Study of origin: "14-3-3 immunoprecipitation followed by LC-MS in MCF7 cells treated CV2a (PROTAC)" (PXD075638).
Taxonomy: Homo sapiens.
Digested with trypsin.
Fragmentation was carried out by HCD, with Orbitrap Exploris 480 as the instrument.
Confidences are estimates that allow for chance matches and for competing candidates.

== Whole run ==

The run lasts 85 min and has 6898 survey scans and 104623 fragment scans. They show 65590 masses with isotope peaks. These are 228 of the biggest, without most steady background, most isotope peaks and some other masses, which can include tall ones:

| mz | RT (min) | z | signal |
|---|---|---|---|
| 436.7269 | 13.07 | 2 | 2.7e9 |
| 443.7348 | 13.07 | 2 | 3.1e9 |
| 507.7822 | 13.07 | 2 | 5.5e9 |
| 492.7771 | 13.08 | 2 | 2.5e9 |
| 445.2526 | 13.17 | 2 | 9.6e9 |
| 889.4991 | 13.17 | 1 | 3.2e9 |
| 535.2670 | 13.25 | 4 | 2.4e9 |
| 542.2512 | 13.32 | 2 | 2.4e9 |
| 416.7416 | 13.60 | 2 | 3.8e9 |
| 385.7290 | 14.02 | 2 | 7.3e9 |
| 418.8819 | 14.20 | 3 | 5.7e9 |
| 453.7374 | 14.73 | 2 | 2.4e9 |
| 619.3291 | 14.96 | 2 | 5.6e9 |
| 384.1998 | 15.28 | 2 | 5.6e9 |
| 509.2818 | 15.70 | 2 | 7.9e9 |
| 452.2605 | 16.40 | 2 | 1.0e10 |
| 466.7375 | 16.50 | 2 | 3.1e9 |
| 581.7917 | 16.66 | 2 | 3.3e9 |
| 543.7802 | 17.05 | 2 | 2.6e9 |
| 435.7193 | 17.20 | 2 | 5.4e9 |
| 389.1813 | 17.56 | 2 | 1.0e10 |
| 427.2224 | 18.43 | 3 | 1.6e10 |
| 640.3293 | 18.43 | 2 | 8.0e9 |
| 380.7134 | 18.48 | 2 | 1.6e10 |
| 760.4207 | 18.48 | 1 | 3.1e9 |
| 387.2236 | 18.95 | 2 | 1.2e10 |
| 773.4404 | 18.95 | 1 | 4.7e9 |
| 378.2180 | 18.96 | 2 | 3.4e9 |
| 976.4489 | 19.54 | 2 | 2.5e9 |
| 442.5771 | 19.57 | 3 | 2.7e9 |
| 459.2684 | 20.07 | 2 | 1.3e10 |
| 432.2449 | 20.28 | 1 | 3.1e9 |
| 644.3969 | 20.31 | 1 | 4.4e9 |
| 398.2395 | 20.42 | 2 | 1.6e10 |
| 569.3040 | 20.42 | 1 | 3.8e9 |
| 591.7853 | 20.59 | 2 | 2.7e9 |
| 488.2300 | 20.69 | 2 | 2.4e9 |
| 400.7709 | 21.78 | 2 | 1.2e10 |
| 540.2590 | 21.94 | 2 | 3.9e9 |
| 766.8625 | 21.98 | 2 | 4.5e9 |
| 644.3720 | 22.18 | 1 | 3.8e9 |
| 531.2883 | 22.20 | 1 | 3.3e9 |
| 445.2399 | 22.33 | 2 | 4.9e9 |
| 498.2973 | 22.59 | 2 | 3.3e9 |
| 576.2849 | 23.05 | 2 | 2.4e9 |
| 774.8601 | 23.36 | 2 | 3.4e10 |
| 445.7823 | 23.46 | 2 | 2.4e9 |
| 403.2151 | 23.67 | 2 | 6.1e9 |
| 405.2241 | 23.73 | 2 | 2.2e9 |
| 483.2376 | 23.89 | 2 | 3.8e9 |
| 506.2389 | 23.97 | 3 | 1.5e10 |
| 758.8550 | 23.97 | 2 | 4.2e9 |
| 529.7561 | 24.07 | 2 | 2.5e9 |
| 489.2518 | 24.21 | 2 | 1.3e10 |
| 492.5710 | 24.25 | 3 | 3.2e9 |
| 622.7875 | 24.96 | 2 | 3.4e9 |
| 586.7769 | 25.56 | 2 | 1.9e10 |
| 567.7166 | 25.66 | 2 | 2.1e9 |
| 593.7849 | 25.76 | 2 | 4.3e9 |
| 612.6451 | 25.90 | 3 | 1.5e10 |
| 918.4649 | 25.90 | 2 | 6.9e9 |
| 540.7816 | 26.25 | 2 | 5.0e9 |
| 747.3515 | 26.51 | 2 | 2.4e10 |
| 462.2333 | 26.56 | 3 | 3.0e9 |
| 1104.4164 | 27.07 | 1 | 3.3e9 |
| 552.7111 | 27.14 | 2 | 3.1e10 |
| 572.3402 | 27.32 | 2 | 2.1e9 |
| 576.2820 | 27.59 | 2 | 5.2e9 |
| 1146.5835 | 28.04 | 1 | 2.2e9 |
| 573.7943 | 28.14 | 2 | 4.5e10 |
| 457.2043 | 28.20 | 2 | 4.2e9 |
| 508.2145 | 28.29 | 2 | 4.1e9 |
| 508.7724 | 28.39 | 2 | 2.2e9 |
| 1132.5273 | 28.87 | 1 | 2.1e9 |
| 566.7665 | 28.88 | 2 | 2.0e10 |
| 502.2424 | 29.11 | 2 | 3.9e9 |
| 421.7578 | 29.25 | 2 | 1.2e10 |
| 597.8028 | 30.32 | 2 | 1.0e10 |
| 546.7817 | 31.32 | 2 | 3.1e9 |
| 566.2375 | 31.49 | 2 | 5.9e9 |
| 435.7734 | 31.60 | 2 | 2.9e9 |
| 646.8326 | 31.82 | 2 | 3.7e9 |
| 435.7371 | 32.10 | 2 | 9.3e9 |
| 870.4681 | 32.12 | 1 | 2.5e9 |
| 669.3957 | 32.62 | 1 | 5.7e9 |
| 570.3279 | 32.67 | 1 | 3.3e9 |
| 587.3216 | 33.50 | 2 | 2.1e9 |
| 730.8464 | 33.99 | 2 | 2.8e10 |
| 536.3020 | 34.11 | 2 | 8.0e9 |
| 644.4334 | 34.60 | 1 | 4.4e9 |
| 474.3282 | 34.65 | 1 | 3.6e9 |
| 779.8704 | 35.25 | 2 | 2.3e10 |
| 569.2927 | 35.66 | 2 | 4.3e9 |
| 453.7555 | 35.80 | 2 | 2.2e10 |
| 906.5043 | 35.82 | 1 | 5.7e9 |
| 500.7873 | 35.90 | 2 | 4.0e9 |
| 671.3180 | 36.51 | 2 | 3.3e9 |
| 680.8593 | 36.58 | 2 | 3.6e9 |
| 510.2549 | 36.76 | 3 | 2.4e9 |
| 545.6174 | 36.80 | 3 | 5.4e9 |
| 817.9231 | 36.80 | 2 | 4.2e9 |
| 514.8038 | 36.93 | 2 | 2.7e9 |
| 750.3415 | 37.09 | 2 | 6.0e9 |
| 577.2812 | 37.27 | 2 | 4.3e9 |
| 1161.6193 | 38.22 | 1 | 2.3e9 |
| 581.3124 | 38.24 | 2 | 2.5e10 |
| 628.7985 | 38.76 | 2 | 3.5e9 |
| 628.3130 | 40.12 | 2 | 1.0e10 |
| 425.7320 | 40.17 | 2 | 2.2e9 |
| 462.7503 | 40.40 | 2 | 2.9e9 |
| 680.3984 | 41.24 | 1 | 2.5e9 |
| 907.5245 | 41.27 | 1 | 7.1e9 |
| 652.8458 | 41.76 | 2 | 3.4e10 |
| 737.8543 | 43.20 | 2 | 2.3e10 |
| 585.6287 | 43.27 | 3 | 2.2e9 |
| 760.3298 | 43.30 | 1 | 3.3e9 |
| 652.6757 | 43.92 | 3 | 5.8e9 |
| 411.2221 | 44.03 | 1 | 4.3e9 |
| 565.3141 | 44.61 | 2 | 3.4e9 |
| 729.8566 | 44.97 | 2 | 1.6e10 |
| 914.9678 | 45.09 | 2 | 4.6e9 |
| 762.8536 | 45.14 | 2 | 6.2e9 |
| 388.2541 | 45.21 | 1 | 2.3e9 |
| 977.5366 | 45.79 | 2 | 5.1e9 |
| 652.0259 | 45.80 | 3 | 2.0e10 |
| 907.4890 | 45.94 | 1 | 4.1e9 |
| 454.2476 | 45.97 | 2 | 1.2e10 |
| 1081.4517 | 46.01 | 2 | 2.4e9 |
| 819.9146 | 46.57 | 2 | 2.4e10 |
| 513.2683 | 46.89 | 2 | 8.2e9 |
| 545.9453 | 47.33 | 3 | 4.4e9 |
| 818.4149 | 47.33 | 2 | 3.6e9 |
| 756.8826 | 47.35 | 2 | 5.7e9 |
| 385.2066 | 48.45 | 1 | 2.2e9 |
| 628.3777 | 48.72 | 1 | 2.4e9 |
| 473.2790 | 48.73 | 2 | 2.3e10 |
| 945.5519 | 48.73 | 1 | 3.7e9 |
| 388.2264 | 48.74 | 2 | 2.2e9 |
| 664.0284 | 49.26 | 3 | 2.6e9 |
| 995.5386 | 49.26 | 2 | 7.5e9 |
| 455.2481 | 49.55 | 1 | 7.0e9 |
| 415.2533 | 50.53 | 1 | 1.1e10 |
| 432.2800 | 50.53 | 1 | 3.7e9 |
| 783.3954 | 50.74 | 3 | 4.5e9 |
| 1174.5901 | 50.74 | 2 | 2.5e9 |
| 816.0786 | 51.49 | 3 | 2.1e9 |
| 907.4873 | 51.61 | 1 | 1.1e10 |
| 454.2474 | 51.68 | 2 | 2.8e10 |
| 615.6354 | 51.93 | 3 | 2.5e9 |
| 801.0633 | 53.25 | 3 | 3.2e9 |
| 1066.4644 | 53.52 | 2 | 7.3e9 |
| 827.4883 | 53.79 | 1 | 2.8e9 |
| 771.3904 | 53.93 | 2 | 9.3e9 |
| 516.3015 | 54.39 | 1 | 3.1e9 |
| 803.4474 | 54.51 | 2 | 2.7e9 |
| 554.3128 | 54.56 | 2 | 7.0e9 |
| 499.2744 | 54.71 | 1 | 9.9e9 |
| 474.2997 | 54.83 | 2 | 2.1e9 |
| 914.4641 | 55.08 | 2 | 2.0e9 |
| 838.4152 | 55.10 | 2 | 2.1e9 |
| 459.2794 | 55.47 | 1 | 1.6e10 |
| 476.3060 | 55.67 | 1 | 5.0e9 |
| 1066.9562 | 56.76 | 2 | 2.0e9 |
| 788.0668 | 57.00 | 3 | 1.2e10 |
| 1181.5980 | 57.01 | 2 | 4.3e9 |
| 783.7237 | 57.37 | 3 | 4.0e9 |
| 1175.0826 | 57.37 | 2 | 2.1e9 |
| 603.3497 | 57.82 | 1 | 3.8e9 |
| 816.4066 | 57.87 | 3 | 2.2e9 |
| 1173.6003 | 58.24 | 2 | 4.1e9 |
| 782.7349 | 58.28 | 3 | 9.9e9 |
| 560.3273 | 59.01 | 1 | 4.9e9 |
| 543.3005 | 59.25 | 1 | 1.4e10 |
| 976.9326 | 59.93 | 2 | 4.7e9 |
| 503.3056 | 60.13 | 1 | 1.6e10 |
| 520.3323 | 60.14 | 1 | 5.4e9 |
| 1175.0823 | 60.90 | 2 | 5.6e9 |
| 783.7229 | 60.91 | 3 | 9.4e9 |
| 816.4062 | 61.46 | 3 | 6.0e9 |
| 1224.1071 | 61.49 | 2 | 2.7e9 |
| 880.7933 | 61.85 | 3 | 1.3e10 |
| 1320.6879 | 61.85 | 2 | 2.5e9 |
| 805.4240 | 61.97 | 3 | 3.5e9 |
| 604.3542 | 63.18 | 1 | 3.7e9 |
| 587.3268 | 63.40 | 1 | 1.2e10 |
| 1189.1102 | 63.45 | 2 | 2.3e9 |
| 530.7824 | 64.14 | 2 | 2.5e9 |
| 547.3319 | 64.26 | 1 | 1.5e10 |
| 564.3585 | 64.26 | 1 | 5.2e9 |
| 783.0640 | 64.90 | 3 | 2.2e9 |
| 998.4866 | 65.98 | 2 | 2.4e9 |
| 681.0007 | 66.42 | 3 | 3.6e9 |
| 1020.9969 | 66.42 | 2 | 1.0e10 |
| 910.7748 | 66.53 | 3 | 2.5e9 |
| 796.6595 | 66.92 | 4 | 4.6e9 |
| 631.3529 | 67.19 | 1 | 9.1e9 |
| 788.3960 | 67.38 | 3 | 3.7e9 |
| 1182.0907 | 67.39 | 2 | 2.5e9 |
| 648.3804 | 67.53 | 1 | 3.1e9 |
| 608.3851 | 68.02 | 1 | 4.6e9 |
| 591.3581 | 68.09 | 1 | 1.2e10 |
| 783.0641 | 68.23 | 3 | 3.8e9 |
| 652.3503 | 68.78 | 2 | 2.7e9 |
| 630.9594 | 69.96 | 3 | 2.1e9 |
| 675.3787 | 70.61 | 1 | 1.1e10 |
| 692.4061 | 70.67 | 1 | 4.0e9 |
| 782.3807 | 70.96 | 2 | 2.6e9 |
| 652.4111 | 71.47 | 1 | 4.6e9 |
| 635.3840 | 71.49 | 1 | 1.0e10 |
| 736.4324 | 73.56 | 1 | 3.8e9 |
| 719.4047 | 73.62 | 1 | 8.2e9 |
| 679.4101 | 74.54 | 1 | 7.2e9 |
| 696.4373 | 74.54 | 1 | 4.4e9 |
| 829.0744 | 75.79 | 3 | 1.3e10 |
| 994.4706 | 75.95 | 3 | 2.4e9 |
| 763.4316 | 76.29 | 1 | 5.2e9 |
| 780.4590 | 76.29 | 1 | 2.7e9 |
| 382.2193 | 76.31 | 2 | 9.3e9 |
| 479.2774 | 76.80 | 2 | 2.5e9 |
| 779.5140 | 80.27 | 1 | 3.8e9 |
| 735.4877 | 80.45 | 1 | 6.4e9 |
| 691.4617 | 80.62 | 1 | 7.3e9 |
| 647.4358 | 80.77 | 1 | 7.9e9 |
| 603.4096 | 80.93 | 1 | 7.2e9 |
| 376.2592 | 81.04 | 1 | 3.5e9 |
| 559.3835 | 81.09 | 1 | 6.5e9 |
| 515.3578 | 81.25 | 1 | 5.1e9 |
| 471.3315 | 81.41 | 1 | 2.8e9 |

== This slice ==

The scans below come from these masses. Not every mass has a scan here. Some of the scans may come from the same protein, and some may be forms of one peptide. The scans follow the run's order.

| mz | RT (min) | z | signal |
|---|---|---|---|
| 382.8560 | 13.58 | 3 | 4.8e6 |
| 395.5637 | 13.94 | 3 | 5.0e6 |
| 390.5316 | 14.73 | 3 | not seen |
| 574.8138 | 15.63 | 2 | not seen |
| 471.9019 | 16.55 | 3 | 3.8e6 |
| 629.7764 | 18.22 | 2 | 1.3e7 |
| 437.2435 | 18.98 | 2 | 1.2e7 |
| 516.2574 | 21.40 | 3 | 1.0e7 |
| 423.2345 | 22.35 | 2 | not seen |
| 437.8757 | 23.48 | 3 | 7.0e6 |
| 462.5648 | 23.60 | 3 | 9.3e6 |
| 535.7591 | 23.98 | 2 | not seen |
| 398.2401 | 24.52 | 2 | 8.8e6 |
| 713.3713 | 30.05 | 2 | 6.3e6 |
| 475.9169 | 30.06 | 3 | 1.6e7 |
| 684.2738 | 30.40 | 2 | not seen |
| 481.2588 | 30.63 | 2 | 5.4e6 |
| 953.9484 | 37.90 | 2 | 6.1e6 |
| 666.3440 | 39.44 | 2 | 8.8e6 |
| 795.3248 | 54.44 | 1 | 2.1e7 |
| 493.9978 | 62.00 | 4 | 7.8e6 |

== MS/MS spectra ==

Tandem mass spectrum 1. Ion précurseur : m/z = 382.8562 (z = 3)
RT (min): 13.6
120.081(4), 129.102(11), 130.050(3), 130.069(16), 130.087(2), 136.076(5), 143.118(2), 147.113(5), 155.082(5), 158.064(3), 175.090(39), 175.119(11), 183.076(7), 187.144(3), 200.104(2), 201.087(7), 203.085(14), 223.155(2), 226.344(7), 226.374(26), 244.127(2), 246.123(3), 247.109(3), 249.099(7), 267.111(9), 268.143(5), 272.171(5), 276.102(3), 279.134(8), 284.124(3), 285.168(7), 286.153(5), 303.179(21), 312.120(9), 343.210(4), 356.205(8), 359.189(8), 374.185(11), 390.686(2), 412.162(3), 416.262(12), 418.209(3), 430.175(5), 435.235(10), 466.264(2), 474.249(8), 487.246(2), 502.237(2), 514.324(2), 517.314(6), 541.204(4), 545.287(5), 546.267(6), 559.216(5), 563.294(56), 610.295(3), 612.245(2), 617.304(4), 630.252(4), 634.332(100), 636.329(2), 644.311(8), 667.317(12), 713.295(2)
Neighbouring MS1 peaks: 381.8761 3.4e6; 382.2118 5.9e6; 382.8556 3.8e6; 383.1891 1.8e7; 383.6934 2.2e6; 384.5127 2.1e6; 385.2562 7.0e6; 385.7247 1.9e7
Fragment annotation:
  136.076 imm Y
  175.119 y1
  249.099 b2-H2O
  267.111 b2
  285.168 y2-H2O
  286.153 y2-NH3
  303.179 y2
  412.162 b3-H2O
  416.262 y3
  430.175 b3
  517.314 y4
  541.204 b4-H2O
  559.216 b4
  612.245 b5-H2O
  630.252 b5
  713.295 b6-H2O
Call: EHYEATIQR
Confidence in the match: 99%
Lower-ranked matches: -

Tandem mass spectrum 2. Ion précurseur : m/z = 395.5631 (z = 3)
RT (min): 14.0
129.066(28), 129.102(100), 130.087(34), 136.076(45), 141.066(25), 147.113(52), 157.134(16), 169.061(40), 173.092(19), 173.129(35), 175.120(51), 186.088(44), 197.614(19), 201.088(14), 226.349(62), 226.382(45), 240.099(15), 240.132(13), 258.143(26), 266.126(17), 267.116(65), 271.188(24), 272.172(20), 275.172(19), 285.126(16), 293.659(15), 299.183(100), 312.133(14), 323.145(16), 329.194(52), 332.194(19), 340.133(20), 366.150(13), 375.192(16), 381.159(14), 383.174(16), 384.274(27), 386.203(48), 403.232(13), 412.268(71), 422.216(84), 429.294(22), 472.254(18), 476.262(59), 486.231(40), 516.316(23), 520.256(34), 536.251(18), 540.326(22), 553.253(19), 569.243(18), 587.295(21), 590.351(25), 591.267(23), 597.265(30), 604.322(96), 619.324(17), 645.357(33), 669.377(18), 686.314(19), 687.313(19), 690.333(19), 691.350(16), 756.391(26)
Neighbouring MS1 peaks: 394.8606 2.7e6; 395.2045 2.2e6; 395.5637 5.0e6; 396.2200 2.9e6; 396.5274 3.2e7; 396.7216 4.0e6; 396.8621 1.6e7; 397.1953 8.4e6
Fragment annotation:
  129.102 y1-H2O
  130.087 y1-NH3
  147.113 y1
  258.143 y2-NH3
  271.188 a3
  275.172 y2
  299.183 b3
  384.274 a4
  386.203 y3-NH3
  403.232 y3
  412.268 b4
  516.316 y4
  540.326 b5
  645.357 y5
  756.391 y6-NH3
Call: RAAIQELQQK
Confidence in the match: 99%
Lower-ranked matches: -

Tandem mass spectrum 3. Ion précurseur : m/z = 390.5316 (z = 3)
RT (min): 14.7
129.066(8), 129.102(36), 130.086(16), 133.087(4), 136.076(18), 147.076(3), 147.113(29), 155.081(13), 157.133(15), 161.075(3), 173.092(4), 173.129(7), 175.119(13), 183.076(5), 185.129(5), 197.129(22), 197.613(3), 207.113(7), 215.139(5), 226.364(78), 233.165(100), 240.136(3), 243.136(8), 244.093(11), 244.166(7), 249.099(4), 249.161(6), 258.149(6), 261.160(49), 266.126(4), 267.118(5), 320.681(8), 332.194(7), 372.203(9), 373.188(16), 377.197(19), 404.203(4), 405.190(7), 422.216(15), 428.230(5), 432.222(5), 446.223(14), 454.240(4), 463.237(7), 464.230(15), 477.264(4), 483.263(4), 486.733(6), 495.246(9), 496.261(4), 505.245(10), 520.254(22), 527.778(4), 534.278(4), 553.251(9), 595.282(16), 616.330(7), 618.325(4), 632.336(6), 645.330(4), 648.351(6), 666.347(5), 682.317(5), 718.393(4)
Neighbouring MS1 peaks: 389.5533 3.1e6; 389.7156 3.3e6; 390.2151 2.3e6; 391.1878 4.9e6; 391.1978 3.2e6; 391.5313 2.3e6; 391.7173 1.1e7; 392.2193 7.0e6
Fragment annotation:
  129.102 y1-H2O
  130.086 y1-NH3
  147.113 y1
  215.139 a2
  243.136 b2
  377.197 y7 2+
  446.223 y4
  464.230 y9 2+
  616.330 y6
Call: EISSHGLPSDK
Confidence in the match: 90%
Lower-ranked matches: -

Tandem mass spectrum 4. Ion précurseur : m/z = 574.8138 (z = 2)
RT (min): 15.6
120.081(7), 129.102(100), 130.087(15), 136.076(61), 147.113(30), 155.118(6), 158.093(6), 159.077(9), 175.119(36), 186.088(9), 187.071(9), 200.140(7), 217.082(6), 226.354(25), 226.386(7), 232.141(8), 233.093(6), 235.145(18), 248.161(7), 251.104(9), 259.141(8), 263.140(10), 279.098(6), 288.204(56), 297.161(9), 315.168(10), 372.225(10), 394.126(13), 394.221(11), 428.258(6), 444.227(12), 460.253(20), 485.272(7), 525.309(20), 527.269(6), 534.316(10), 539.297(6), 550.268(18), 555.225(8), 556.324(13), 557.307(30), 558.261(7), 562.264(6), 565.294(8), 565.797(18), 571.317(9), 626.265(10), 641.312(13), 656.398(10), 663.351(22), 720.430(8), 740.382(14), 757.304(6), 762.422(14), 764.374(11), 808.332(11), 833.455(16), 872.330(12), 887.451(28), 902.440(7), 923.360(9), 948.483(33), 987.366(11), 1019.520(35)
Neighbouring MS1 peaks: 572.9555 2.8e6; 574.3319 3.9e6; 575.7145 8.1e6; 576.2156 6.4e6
Fragment annotation:
  129.102 y1-H2O
  130.087 y1-NH3
  147.113 y1
  200.140 b2
  315.168 b3
  485.272 b5
  550.268 y5
  565.797 precursor-NH3 2+
  663.351 y6
  762.422 y7
  833.455 y8
  902.440 b9
  948.483 y9
  1019.520 y10
Call: KADAVLGC[+57.0215]SVK selected as M+1
Confidence in the match: 99%
Lower-ranked matches: -

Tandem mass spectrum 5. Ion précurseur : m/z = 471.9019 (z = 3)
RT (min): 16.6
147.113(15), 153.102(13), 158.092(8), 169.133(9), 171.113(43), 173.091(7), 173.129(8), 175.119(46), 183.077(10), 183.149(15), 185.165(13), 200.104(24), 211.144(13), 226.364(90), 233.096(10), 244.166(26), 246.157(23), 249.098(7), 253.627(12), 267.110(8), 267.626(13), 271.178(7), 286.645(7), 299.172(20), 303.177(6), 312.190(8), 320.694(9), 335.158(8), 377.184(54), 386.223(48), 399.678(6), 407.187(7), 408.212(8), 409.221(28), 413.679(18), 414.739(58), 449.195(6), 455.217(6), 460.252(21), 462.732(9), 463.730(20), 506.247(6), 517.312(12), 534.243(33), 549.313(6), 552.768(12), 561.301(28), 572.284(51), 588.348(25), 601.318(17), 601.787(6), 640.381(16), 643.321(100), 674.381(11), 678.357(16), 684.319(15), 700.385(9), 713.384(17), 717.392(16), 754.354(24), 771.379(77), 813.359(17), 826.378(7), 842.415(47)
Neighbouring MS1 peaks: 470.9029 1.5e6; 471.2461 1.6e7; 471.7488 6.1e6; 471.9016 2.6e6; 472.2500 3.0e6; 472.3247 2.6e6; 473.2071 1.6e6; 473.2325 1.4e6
Against scan 1, the neutral mass is about 267.14 Da heavier. Recurring here: that scan's y1, y2 and y4. Shifted by that mass: that scan's b2 to 534.243 (b4 here).
Fragment annotation:
  158.092 y1-NH3
  175.119 y1
  267.626 b4 2+
  303.177 y2
  413.679 b6 2+
  449.195 b7 2+
  506.247 a4
  517.312 y4
  534.243 b4
  588.348 y5
  643.321 y10-NH3 2+
  717.392 y6
Call: [-17.0265]-QREHYEATIQR
Confidence in the match: 99%
Lower-ranked matches: -

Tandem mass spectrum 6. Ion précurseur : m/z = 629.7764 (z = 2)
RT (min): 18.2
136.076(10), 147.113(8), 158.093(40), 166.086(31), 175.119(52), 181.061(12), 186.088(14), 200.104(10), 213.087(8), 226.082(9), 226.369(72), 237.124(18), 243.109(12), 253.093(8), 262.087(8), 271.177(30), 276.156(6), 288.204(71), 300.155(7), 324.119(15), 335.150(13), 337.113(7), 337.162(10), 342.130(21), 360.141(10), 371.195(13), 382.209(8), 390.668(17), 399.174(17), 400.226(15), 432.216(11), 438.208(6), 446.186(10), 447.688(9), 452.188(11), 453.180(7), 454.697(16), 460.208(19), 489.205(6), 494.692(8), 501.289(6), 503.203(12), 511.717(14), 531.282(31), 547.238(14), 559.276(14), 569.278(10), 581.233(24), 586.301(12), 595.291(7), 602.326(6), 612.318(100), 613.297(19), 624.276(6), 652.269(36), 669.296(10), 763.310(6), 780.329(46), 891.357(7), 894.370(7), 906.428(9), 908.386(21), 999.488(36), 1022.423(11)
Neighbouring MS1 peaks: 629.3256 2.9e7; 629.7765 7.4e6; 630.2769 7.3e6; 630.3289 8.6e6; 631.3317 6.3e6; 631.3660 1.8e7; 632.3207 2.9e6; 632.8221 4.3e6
Fragment annotation: none
Call: no peptide assigned

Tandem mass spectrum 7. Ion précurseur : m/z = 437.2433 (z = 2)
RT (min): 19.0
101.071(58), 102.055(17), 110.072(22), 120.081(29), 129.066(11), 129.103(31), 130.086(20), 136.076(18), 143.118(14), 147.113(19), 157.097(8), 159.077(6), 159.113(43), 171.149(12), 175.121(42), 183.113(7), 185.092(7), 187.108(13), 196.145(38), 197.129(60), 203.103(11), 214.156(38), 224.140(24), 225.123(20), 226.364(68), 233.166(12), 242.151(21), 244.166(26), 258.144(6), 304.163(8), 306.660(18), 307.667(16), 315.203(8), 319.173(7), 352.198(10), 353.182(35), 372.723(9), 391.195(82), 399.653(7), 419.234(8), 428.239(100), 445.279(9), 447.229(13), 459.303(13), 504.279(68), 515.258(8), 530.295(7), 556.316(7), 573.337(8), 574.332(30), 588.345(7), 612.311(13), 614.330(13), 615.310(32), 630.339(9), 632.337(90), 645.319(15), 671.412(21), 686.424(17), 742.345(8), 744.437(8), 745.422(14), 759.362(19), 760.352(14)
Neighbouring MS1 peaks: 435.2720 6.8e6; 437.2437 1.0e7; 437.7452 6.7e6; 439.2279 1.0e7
Fragment annotation:
  101.071 a1
  102.055 imm E
  175.121 y1
  214.156 a2
  224.140 b2-H2O
  225.123 b2-NH3
  242.151 b2
  304.163 y2
  307.667 y5-H2O 2+
  352.198 b3-H2O
  353.182 b3-NH3
  391.195 y3
  428.239 precursor-H2O 2+
  504.279 y4
  614.330 y5-H2O
  615.310 y5-NH3
  632.337 y5
  745.422 y6
Call: QLQISER
Confidence in the match: 99%
Lower-ranked matches: -

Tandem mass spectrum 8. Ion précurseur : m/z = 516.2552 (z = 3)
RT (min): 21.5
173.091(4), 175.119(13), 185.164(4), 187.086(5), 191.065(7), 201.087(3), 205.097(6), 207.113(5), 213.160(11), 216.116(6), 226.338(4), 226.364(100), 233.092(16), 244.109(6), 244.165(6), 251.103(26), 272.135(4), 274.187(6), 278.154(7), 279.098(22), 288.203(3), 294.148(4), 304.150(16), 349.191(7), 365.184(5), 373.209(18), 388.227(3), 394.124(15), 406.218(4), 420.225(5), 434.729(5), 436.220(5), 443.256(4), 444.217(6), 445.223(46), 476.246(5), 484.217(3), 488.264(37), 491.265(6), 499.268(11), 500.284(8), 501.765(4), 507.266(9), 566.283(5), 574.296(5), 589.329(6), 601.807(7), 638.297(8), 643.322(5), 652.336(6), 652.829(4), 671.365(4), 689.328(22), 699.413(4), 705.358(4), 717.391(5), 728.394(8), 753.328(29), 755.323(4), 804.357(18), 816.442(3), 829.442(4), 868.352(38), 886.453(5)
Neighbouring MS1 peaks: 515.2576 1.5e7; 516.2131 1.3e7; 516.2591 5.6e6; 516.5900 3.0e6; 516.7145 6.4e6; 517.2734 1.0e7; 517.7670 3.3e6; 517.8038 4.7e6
Fragment annotation:
  175.119 y1
  216.116 a2
  244.109 b2
  274.187 y2
  406.218 y7-NH3 2+
  500.284 y4
  501.765 y9 2+
  566.283 y10 2+
  601.807 y11 2+
  643.322 y12-H2O 2+
  652.336 y12 2+
  699.413 y6
Call: GWTAESSEAKPEVR
Confidence in the match: 90%
Lower-ranked matches: -

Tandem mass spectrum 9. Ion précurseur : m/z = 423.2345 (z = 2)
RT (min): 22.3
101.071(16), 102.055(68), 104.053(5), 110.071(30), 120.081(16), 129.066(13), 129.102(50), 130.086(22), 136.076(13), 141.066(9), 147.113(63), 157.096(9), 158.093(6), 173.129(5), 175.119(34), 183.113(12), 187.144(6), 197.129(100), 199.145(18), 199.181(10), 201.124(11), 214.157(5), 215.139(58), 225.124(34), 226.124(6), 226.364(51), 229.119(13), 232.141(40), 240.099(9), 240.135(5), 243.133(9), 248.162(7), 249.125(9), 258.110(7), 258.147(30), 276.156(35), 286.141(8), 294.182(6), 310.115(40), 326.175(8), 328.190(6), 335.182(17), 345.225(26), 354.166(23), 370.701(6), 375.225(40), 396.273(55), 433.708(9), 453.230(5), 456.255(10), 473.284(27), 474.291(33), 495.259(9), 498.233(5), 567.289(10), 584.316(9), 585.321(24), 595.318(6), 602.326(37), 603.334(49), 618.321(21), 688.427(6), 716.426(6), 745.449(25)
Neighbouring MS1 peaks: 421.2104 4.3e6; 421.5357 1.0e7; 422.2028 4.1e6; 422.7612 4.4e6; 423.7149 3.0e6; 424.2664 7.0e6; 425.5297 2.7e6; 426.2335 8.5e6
Fragment annotation:
  102.055 a1
  129.102 y1-H2O
  130.086 y1-NH3
  147.113 y1
  215.139 a2
  225.124 b2-H2O
  243.133 b2
  258.147 y2-H2O
  276.156 y2
  354.166 b3-H2O
  375.225 y3
  453.230 b4-H2O
  474.291 y4
  585.321 y5-H2O
  603.334 y5
  716.426 y6
Call: ELEVVEK
Confidence in the match: 99%
Lower-ranked matches: -

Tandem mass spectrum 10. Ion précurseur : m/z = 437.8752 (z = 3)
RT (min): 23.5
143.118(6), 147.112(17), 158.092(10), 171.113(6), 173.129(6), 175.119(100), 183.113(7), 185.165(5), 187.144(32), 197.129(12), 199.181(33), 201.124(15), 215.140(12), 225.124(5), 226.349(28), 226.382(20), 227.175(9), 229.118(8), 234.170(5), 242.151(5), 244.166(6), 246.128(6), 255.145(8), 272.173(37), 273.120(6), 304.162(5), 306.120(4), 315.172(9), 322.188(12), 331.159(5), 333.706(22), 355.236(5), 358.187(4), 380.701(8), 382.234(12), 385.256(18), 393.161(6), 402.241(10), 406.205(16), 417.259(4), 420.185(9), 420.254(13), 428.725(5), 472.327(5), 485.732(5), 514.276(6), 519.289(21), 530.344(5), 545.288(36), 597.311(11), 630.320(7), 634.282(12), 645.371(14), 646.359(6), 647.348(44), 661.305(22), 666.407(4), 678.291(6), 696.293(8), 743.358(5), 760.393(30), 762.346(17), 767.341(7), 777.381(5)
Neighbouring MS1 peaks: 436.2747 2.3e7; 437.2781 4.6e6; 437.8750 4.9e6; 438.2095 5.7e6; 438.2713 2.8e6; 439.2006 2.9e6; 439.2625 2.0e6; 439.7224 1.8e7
Fragment annotation:
  158.092 y1-NH3
  175.119 y1
  255.145 y2-NH3
  272.173 y2
  306.120 b3-H2O
  385.256 y3
  545.288 y4
  678.291 b7-H2O
  696.293 b7
  767.341 b8
Call: EGHSLDGAC[+57.0215]IPR
Confidence in the match: 90%
Lower-ranked matches: -

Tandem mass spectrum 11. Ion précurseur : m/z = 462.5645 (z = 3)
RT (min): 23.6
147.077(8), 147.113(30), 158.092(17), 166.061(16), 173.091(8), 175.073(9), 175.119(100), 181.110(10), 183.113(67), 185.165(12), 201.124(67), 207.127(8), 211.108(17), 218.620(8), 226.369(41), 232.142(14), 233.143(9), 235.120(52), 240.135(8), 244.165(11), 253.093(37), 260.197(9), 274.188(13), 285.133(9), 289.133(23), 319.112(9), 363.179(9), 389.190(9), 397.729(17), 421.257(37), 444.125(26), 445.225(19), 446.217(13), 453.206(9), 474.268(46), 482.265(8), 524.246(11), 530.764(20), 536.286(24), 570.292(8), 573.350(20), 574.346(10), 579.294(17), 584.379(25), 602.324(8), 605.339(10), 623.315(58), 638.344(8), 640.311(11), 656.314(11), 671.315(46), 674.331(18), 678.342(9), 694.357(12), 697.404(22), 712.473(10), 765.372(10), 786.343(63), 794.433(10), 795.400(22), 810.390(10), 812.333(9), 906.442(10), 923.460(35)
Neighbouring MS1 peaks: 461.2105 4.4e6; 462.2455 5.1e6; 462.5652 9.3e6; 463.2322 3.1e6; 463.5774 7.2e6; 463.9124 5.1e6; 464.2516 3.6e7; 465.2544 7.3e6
Fragment annotation:
  158.092 y1-NH3
  175.119 y1
  201.124 a2
  211.108 b2-H2O
  274.188 y2
  363.179 internal PHQ
  421.257 y3
  445.225 b4-H2O
  530.764 y9 2+
  536.286 y4
  570.292 y10-H2O 2+
  579.294 y10 2+
  623.315 y5
  674.331 b6-H2O
  694.357 y6
  795.400 y7
  906.442 y8-NH3
  923.460 y8
Call: EVPHQTASDFVR
Confidence in the match: 99%
Lower-ranked matches: -

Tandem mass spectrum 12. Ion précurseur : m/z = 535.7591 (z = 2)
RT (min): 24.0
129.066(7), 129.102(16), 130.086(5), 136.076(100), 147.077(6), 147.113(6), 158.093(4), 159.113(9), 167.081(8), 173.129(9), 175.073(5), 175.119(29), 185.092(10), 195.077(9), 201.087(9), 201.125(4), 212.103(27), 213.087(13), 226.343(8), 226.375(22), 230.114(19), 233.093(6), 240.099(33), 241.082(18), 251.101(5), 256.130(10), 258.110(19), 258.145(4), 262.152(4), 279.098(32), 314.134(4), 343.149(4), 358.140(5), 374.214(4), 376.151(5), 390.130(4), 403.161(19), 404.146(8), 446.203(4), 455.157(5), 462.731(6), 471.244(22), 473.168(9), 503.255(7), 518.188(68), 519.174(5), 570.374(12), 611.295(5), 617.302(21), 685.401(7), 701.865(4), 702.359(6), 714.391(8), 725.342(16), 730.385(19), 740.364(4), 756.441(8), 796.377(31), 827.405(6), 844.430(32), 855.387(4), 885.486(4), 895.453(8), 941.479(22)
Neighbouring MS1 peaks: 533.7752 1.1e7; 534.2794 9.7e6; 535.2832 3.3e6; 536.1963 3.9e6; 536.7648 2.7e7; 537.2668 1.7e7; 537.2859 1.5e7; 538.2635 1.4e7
Fragment annotation:
  136.076 imm Y
  147.077 a2
  158.093 y1-NH3
  175.073 b2
  175.119 y1
  256.130 b3-H2O
  258.145 internal SVA
  611.295 y4
  725.342 y5
  796.377 y6
  895.453 y7
Call: SSVANC[+57.0215]YIR selected as M+1
Confidence in the match: 99%
Lower-ranked matches: -

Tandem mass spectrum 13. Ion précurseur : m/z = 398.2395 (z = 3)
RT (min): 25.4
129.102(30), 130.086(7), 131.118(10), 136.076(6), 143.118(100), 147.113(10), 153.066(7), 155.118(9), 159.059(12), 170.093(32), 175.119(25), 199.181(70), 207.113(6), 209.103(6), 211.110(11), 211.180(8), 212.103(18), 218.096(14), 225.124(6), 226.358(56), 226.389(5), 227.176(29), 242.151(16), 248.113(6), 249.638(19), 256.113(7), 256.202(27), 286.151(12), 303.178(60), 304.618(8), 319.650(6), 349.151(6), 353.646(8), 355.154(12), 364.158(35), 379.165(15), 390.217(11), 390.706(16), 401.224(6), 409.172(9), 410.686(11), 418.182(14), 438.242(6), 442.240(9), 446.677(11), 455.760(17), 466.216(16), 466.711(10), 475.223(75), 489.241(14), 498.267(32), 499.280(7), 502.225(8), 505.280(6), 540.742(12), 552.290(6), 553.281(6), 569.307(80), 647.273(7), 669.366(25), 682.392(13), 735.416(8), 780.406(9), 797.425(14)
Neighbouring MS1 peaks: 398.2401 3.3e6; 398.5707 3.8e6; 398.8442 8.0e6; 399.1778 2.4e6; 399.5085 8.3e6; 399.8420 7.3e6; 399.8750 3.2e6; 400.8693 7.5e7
Fragment annotation:
  136.076 imm Y
  175.119 y1
  286.151 y3-NH3
  303.178 y3
  390.217 y4
  553.281 y5
Call: KLVLSVYSAGR
Confidence in the match: 45%
Lower-ranked matches: -

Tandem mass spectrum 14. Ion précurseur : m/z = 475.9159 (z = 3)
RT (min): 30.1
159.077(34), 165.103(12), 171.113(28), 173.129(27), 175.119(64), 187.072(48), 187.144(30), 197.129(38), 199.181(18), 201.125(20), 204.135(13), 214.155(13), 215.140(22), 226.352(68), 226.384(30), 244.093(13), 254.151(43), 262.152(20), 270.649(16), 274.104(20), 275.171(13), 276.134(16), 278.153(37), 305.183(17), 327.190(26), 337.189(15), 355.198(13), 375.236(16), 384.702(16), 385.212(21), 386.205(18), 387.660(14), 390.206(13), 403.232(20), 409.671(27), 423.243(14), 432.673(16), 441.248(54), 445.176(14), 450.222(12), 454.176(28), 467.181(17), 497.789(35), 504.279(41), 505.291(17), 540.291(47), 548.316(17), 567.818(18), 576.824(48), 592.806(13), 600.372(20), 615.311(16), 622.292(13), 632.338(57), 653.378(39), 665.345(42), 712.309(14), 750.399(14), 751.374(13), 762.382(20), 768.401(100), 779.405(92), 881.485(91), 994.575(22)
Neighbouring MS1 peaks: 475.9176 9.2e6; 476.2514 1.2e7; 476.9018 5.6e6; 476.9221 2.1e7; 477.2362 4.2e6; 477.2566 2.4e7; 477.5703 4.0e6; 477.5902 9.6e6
Fragment annotation:
  244.093 internal GEG
  270.649 y4 2+
  274.104 b3
  275.171 y2
  327.190 y5 2+
  384.702 y6 2+
  386.205 y3-NH3
  403.232 y3
  441.248 y7 2+
  497.789 y8 2+
  540.291 y4
  548.316 y9 2+
  567.818 y10-H2O 2+
  576.824 y10 2+
  632.338 y11-H2O 2+
  653.378 y5
  750.399 y6-H2O
  751.374 y6-NH3
  768.401 y6
  881.485 y7
  994.575 y8
Call: SGEGTLLDLHQQK
Confidence in the match: 99%
Lower-ranked matches: -

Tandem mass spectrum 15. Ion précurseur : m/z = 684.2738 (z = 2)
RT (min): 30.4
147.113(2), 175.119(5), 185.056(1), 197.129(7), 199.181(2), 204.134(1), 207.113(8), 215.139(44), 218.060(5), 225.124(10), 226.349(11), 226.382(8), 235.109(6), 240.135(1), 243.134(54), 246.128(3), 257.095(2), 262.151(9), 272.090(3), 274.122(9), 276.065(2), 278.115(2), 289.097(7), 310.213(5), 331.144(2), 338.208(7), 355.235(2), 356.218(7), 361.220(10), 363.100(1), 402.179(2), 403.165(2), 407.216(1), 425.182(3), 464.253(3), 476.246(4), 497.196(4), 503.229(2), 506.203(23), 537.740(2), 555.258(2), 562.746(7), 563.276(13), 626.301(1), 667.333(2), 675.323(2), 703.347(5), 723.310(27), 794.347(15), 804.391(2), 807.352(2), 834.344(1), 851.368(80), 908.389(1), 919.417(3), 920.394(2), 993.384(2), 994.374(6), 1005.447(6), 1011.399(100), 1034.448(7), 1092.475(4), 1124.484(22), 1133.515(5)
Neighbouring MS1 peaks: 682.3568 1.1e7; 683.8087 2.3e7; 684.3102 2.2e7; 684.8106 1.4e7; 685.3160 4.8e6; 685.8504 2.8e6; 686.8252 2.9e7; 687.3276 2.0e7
Fragment annotation:
  147.113 y1
  204.134 y2
  276.065 b2
  363.100 b3
  503.229 y8 2+
  537.740 y9-H2O 2+
  807.352 y6
  908.389 y7
  1005.447 y8
  1092.475 y9
Call: DC[+57.0215]SPTC[+57.0215]WEQGK
Confidence in the match: 90%
Lower-ranked matches: -
Probably co-isolated: ELIC[+57.0215]GAC[+57.0215]SDVSR/2 at m/z 683.81, with y1 175.119, b2 243.134, y2 262.151, b3 356.218, y3 361.220, y4 476.246, y5 563.276, y6 723.310, y7 794.347, y8 851.368, y9 1011.399, y10 1124.484

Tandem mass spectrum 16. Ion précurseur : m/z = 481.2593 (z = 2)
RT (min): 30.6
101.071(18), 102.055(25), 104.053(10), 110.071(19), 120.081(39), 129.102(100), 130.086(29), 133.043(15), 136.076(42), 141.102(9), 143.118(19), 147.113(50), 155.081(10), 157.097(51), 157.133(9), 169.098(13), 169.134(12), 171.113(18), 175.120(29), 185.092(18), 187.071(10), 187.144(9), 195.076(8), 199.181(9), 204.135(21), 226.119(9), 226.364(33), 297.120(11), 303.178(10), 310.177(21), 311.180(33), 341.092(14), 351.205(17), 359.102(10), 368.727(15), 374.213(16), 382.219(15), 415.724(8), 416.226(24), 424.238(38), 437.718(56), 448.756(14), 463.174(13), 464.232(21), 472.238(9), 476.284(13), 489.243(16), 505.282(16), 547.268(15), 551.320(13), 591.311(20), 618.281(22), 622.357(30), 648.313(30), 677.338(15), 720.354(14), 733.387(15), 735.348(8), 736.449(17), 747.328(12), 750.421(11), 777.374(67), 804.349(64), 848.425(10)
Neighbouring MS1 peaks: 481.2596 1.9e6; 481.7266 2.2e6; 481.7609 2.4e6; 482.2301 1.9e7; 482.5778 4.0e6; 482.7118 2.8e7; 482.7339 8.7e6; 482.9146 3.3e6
Fragment annotation:
  101.071 imm Q
  120.081 imm F
  129.102 y1-H2O
  130.086 y1-NH3
  147.113 y1
  195.076 b2-NH3
  204.135 y2
  351.205 y3
  415.724 y8-NH3 2+
  424.238 y8 2+
  551.320 y5
  622.357 y6
  733.387 y7-NH3
  750.421 y7
Call: NPQASLFGK
Confidence in the match: 99%
Lower-ranked matches: -

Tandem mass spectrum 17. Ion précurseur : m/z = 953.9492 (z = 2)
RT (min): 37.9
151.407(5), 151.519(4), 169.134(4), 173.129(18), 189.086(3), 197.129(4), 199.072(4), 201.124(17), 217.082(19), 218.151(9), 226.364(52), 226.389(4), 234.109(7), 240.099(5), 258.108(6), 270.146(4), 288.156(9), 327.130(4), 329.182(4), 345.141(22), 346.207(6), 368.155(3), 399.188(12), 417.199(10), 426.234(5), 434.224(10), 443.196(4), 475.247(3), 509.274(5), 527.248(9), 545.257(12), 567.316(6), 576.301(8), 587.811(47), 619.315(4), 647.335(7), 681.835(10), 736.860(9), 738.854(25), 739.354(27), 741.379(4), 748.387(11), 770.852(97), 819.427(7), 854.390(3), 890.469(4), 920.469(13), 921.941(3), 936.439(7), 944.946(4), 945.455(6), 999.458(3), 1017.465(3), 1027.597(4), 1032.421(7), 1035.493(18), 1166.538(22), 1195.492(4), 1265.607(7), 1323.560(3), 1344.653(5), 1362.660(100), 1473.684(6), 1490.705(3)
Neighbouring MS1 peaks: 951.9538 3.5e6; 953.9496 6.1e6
Fragment annotation:
  169.134 internal PV-CO
  173.129 a2
  189.086 internal SE-CO
  197.129 internal PV
  199.072 internal SE-H2O
  201.124 b2
  217.082 internal SE
  218.151 y2
  240.099 internal EQ-H2O
  258.108 internal EQ
  270.146 b3-H2O
  288.156 b3
  327.130 internal SEQ-H2O
  329.182 y3-NH3
  345.141 internal SEQ
  346.207 y3
  399.188 b4-H2O
  417.199 b4
  443.196 internal PVMD
  475.247 y4
  527.248 b5-H2O
  545.257 b5
  576.301 y5
  647.335 y6
  681.835 y13 2+
  736.860 y14-H2O 2+
  741.379 b7
  748.387 y7
  819.427 y8
  920.469 y9
  944.946 precursor-H2O 2+
  945.455 precursor-NH3 2+
  1035.493 y10
  1166.538 y11
  1265.607 y12
  1344.653 y13-H2O
  1362.660 y13
  1473.684 y14-NH3
  1490.705 y14
Call: SLSEQPVMDTATATEQAK
Confidence in the match: 90%
Lower-ranked matches: -

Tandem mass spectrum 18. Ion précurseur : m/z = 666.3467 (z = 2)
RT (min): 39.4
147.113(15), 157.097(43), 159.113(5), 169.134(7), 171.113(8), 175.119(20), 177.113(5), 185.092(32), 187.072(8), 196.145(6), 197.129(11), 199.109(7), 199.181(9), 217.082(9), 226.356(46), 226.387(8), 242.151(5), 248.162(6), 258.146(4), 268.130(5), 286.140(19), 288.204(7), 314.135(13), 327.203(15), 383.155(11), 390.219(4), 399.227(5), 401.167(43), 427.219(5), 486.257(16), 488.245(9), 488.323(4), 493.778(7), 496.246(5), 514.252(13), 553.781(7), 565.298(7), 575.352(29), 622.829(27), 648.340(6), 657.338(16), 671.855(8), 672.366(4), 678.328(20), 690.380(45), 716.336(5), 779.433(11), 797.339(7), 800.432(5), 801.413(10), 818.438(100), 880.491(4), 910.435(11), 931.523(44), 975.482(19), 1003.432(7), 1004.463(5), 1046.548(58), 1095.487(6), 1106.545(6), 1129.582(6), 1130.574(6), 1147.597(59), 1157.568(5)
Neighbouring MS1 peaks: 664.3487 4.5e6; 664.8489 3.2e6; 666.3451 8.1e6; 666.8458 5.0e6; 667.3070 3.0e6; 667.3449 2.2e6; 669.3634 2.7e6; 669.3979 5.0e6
Fragment annotation:
  157.097 a2
  171.113 internal PT-CO
  175.119 y1
  185.092 b2
  199.109 internal PT
  217.082 internal TD
  242.151 internal IQ
  258.146 a3
  268.130 b3-H2O
  286.140 b3
  288.204 y2
  314.135 internal PTD
  383.155 b4-H2O
  401.167 b4
  427.219 internal PTDI
  486.257 a5
  488.323 y4
  496.246 b5-H2O
  514.252 b5
  565.298 y10-H2O 2+
  575.352 y5
  622.829 y11 2+
  657.338 precursor-H2O 2+
  672.366 y6-H2O
  690.380 y6
  800.432 y7-H2O
  801.413 y7-NH3
  818.438 y7
  931.523 y8
  1046.548 y9
  1129.582 y10-H2O
  1130.574 y10-NH3
  1147.597 y10
  1157.568 b11
Call: SPTDIQDSSIIR
Confidence in the match: 99%
Lower-ranked matches: -

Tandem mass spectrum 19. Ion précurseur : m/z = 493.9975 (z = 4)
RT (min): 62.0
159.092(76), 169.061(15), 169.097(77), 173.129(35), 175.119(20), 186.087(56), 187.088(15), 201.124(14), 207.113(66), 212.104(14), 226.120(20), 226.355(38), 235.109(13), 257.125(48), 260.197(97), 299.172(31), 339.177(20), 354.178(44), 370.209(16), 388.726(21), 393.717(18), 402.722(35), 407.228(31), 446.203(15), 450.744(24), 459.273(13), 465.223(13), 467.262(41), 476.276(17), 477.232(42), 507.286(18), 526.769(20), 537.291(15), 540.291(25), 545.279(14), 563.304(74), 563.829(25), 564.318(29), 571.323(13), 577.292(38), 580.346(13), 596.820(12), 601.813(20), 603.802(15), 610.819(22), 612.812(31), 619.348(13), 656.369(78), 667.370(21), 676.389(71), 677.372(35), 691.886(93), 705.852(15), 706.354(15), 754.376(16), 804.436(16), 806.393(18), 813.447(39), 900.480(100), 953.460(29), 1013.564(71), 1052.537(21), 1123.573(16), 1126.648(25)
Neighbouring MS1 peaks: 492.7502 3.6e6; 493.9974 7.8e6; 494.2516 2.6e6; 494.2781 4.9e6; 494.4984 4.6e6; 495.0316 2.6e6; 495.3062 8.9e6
Fragment annotation:
  159.092 imm W
  175.119 y1
  207.113 a2
  235.109 b2
  339.177 y5 2+
  446.203 b4-H2O
  477.232 y7 2+
  526.769 y8 2+
  540.291 y4
  577.292 y9 2+
  603.802 y10-H2O 2+
  612.812 y10 2+
  705.852 y11 2+
  706.354 y11 2+ isotope
  806.393 y6
  953.460 y7
  1052.537 y8
Call: SFQTVWATVFEHHVER
Confidence in the match: 99%
Lower-ranked matches: -

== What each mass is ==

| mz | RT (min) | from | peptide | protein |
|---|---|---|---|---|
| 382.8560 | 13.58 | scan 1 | EHYEATIQR | CEP131 |
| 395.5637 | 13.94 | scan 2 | RAAIQELQQK | CEP131 |
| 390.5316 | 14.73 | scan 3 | EISSHGLPSDK | DST |
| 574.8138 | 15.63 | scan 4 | KADAVLGC[+57.0215]SVK selected as M+1 | MTCL2 |
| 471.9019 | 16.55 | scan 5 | [-17.0265]-QREHYEATIQR | CEP131 |
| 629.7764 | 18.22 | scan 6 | unknown | - |
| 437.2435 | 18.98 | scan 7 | QLQISER | MTCL2 |
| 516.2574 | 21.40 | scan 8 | GWTAESSEAKPEVR | KIAA1671 |
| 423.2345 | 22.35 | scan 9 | ELEVVEK | MTCL2 |
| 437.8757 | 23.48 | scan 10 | EGHSLDGAC[+57.0215]IPR | KIAA1671 |
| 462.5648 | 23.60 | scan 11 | EVPHQTASDFVR | PRAG1 |
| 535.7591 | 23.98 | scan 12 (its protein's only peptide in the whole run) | SSVANC[+57.0215]YIR selected as M+1 | TRIM37 (rests on one peptide) |
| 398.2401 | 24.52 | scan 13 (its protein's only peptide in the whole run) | KLVLSVYSAGR (only a guess) | WHRN, if the peptide is right (rests on one peptide) |
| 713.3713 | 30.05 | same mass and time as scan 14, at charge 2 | SGEGTLLDLHQQK | CEP131 |
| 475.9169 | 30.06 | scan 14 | SGEGTLLDLHQQK | CEP131 |
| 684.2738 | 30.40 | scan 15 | DC[+57.0215]SPTC[+57.0215]WEQGK | PRAG1 |
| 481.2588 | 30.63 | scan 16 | NPQASLFGK | TYK2 |
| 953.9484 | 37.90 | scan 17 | SLSEQPVMDTATATEQAK | NELFE |
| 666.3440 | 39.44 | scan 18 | SPTDIQDSSIIR | RHOBTB3 |
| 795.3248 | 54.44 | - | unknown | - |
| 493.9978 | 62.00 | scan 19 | SFQTVWATVFEHHVER | KIAA1671 |

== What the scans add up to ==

- Scans 1, 2, 5 and 14: 4 peptides of Centrosomal protein of 131 kDa (CEP131, Q9UPN4). These scans cover residues 308-320, 337-346 and 619-629 of its 1083 residues.
- Scans 4, 7 and 9: 3 peptides of Microtubule cross-linking factor 2 (MTCL2, O94964). These scans cover residues 316-322, 730-740 and 1074-1080 of its 1661 residues.
- Scans 8, 10 and 19: 3 peptides of Uncharacterized protein KIAA1671 (KIAA1671, Q9BY89). These scans cover residues 485-498, 546-557 and 606-621 of its 1806 residues.
- Scans 11 and 15: 2 peptides of Inactive tyrosine-protein kinase PRAG1 (PRAG1, Q86YV5). These scans cover residues 283-293 and 1094-1105 of its 1406 residues.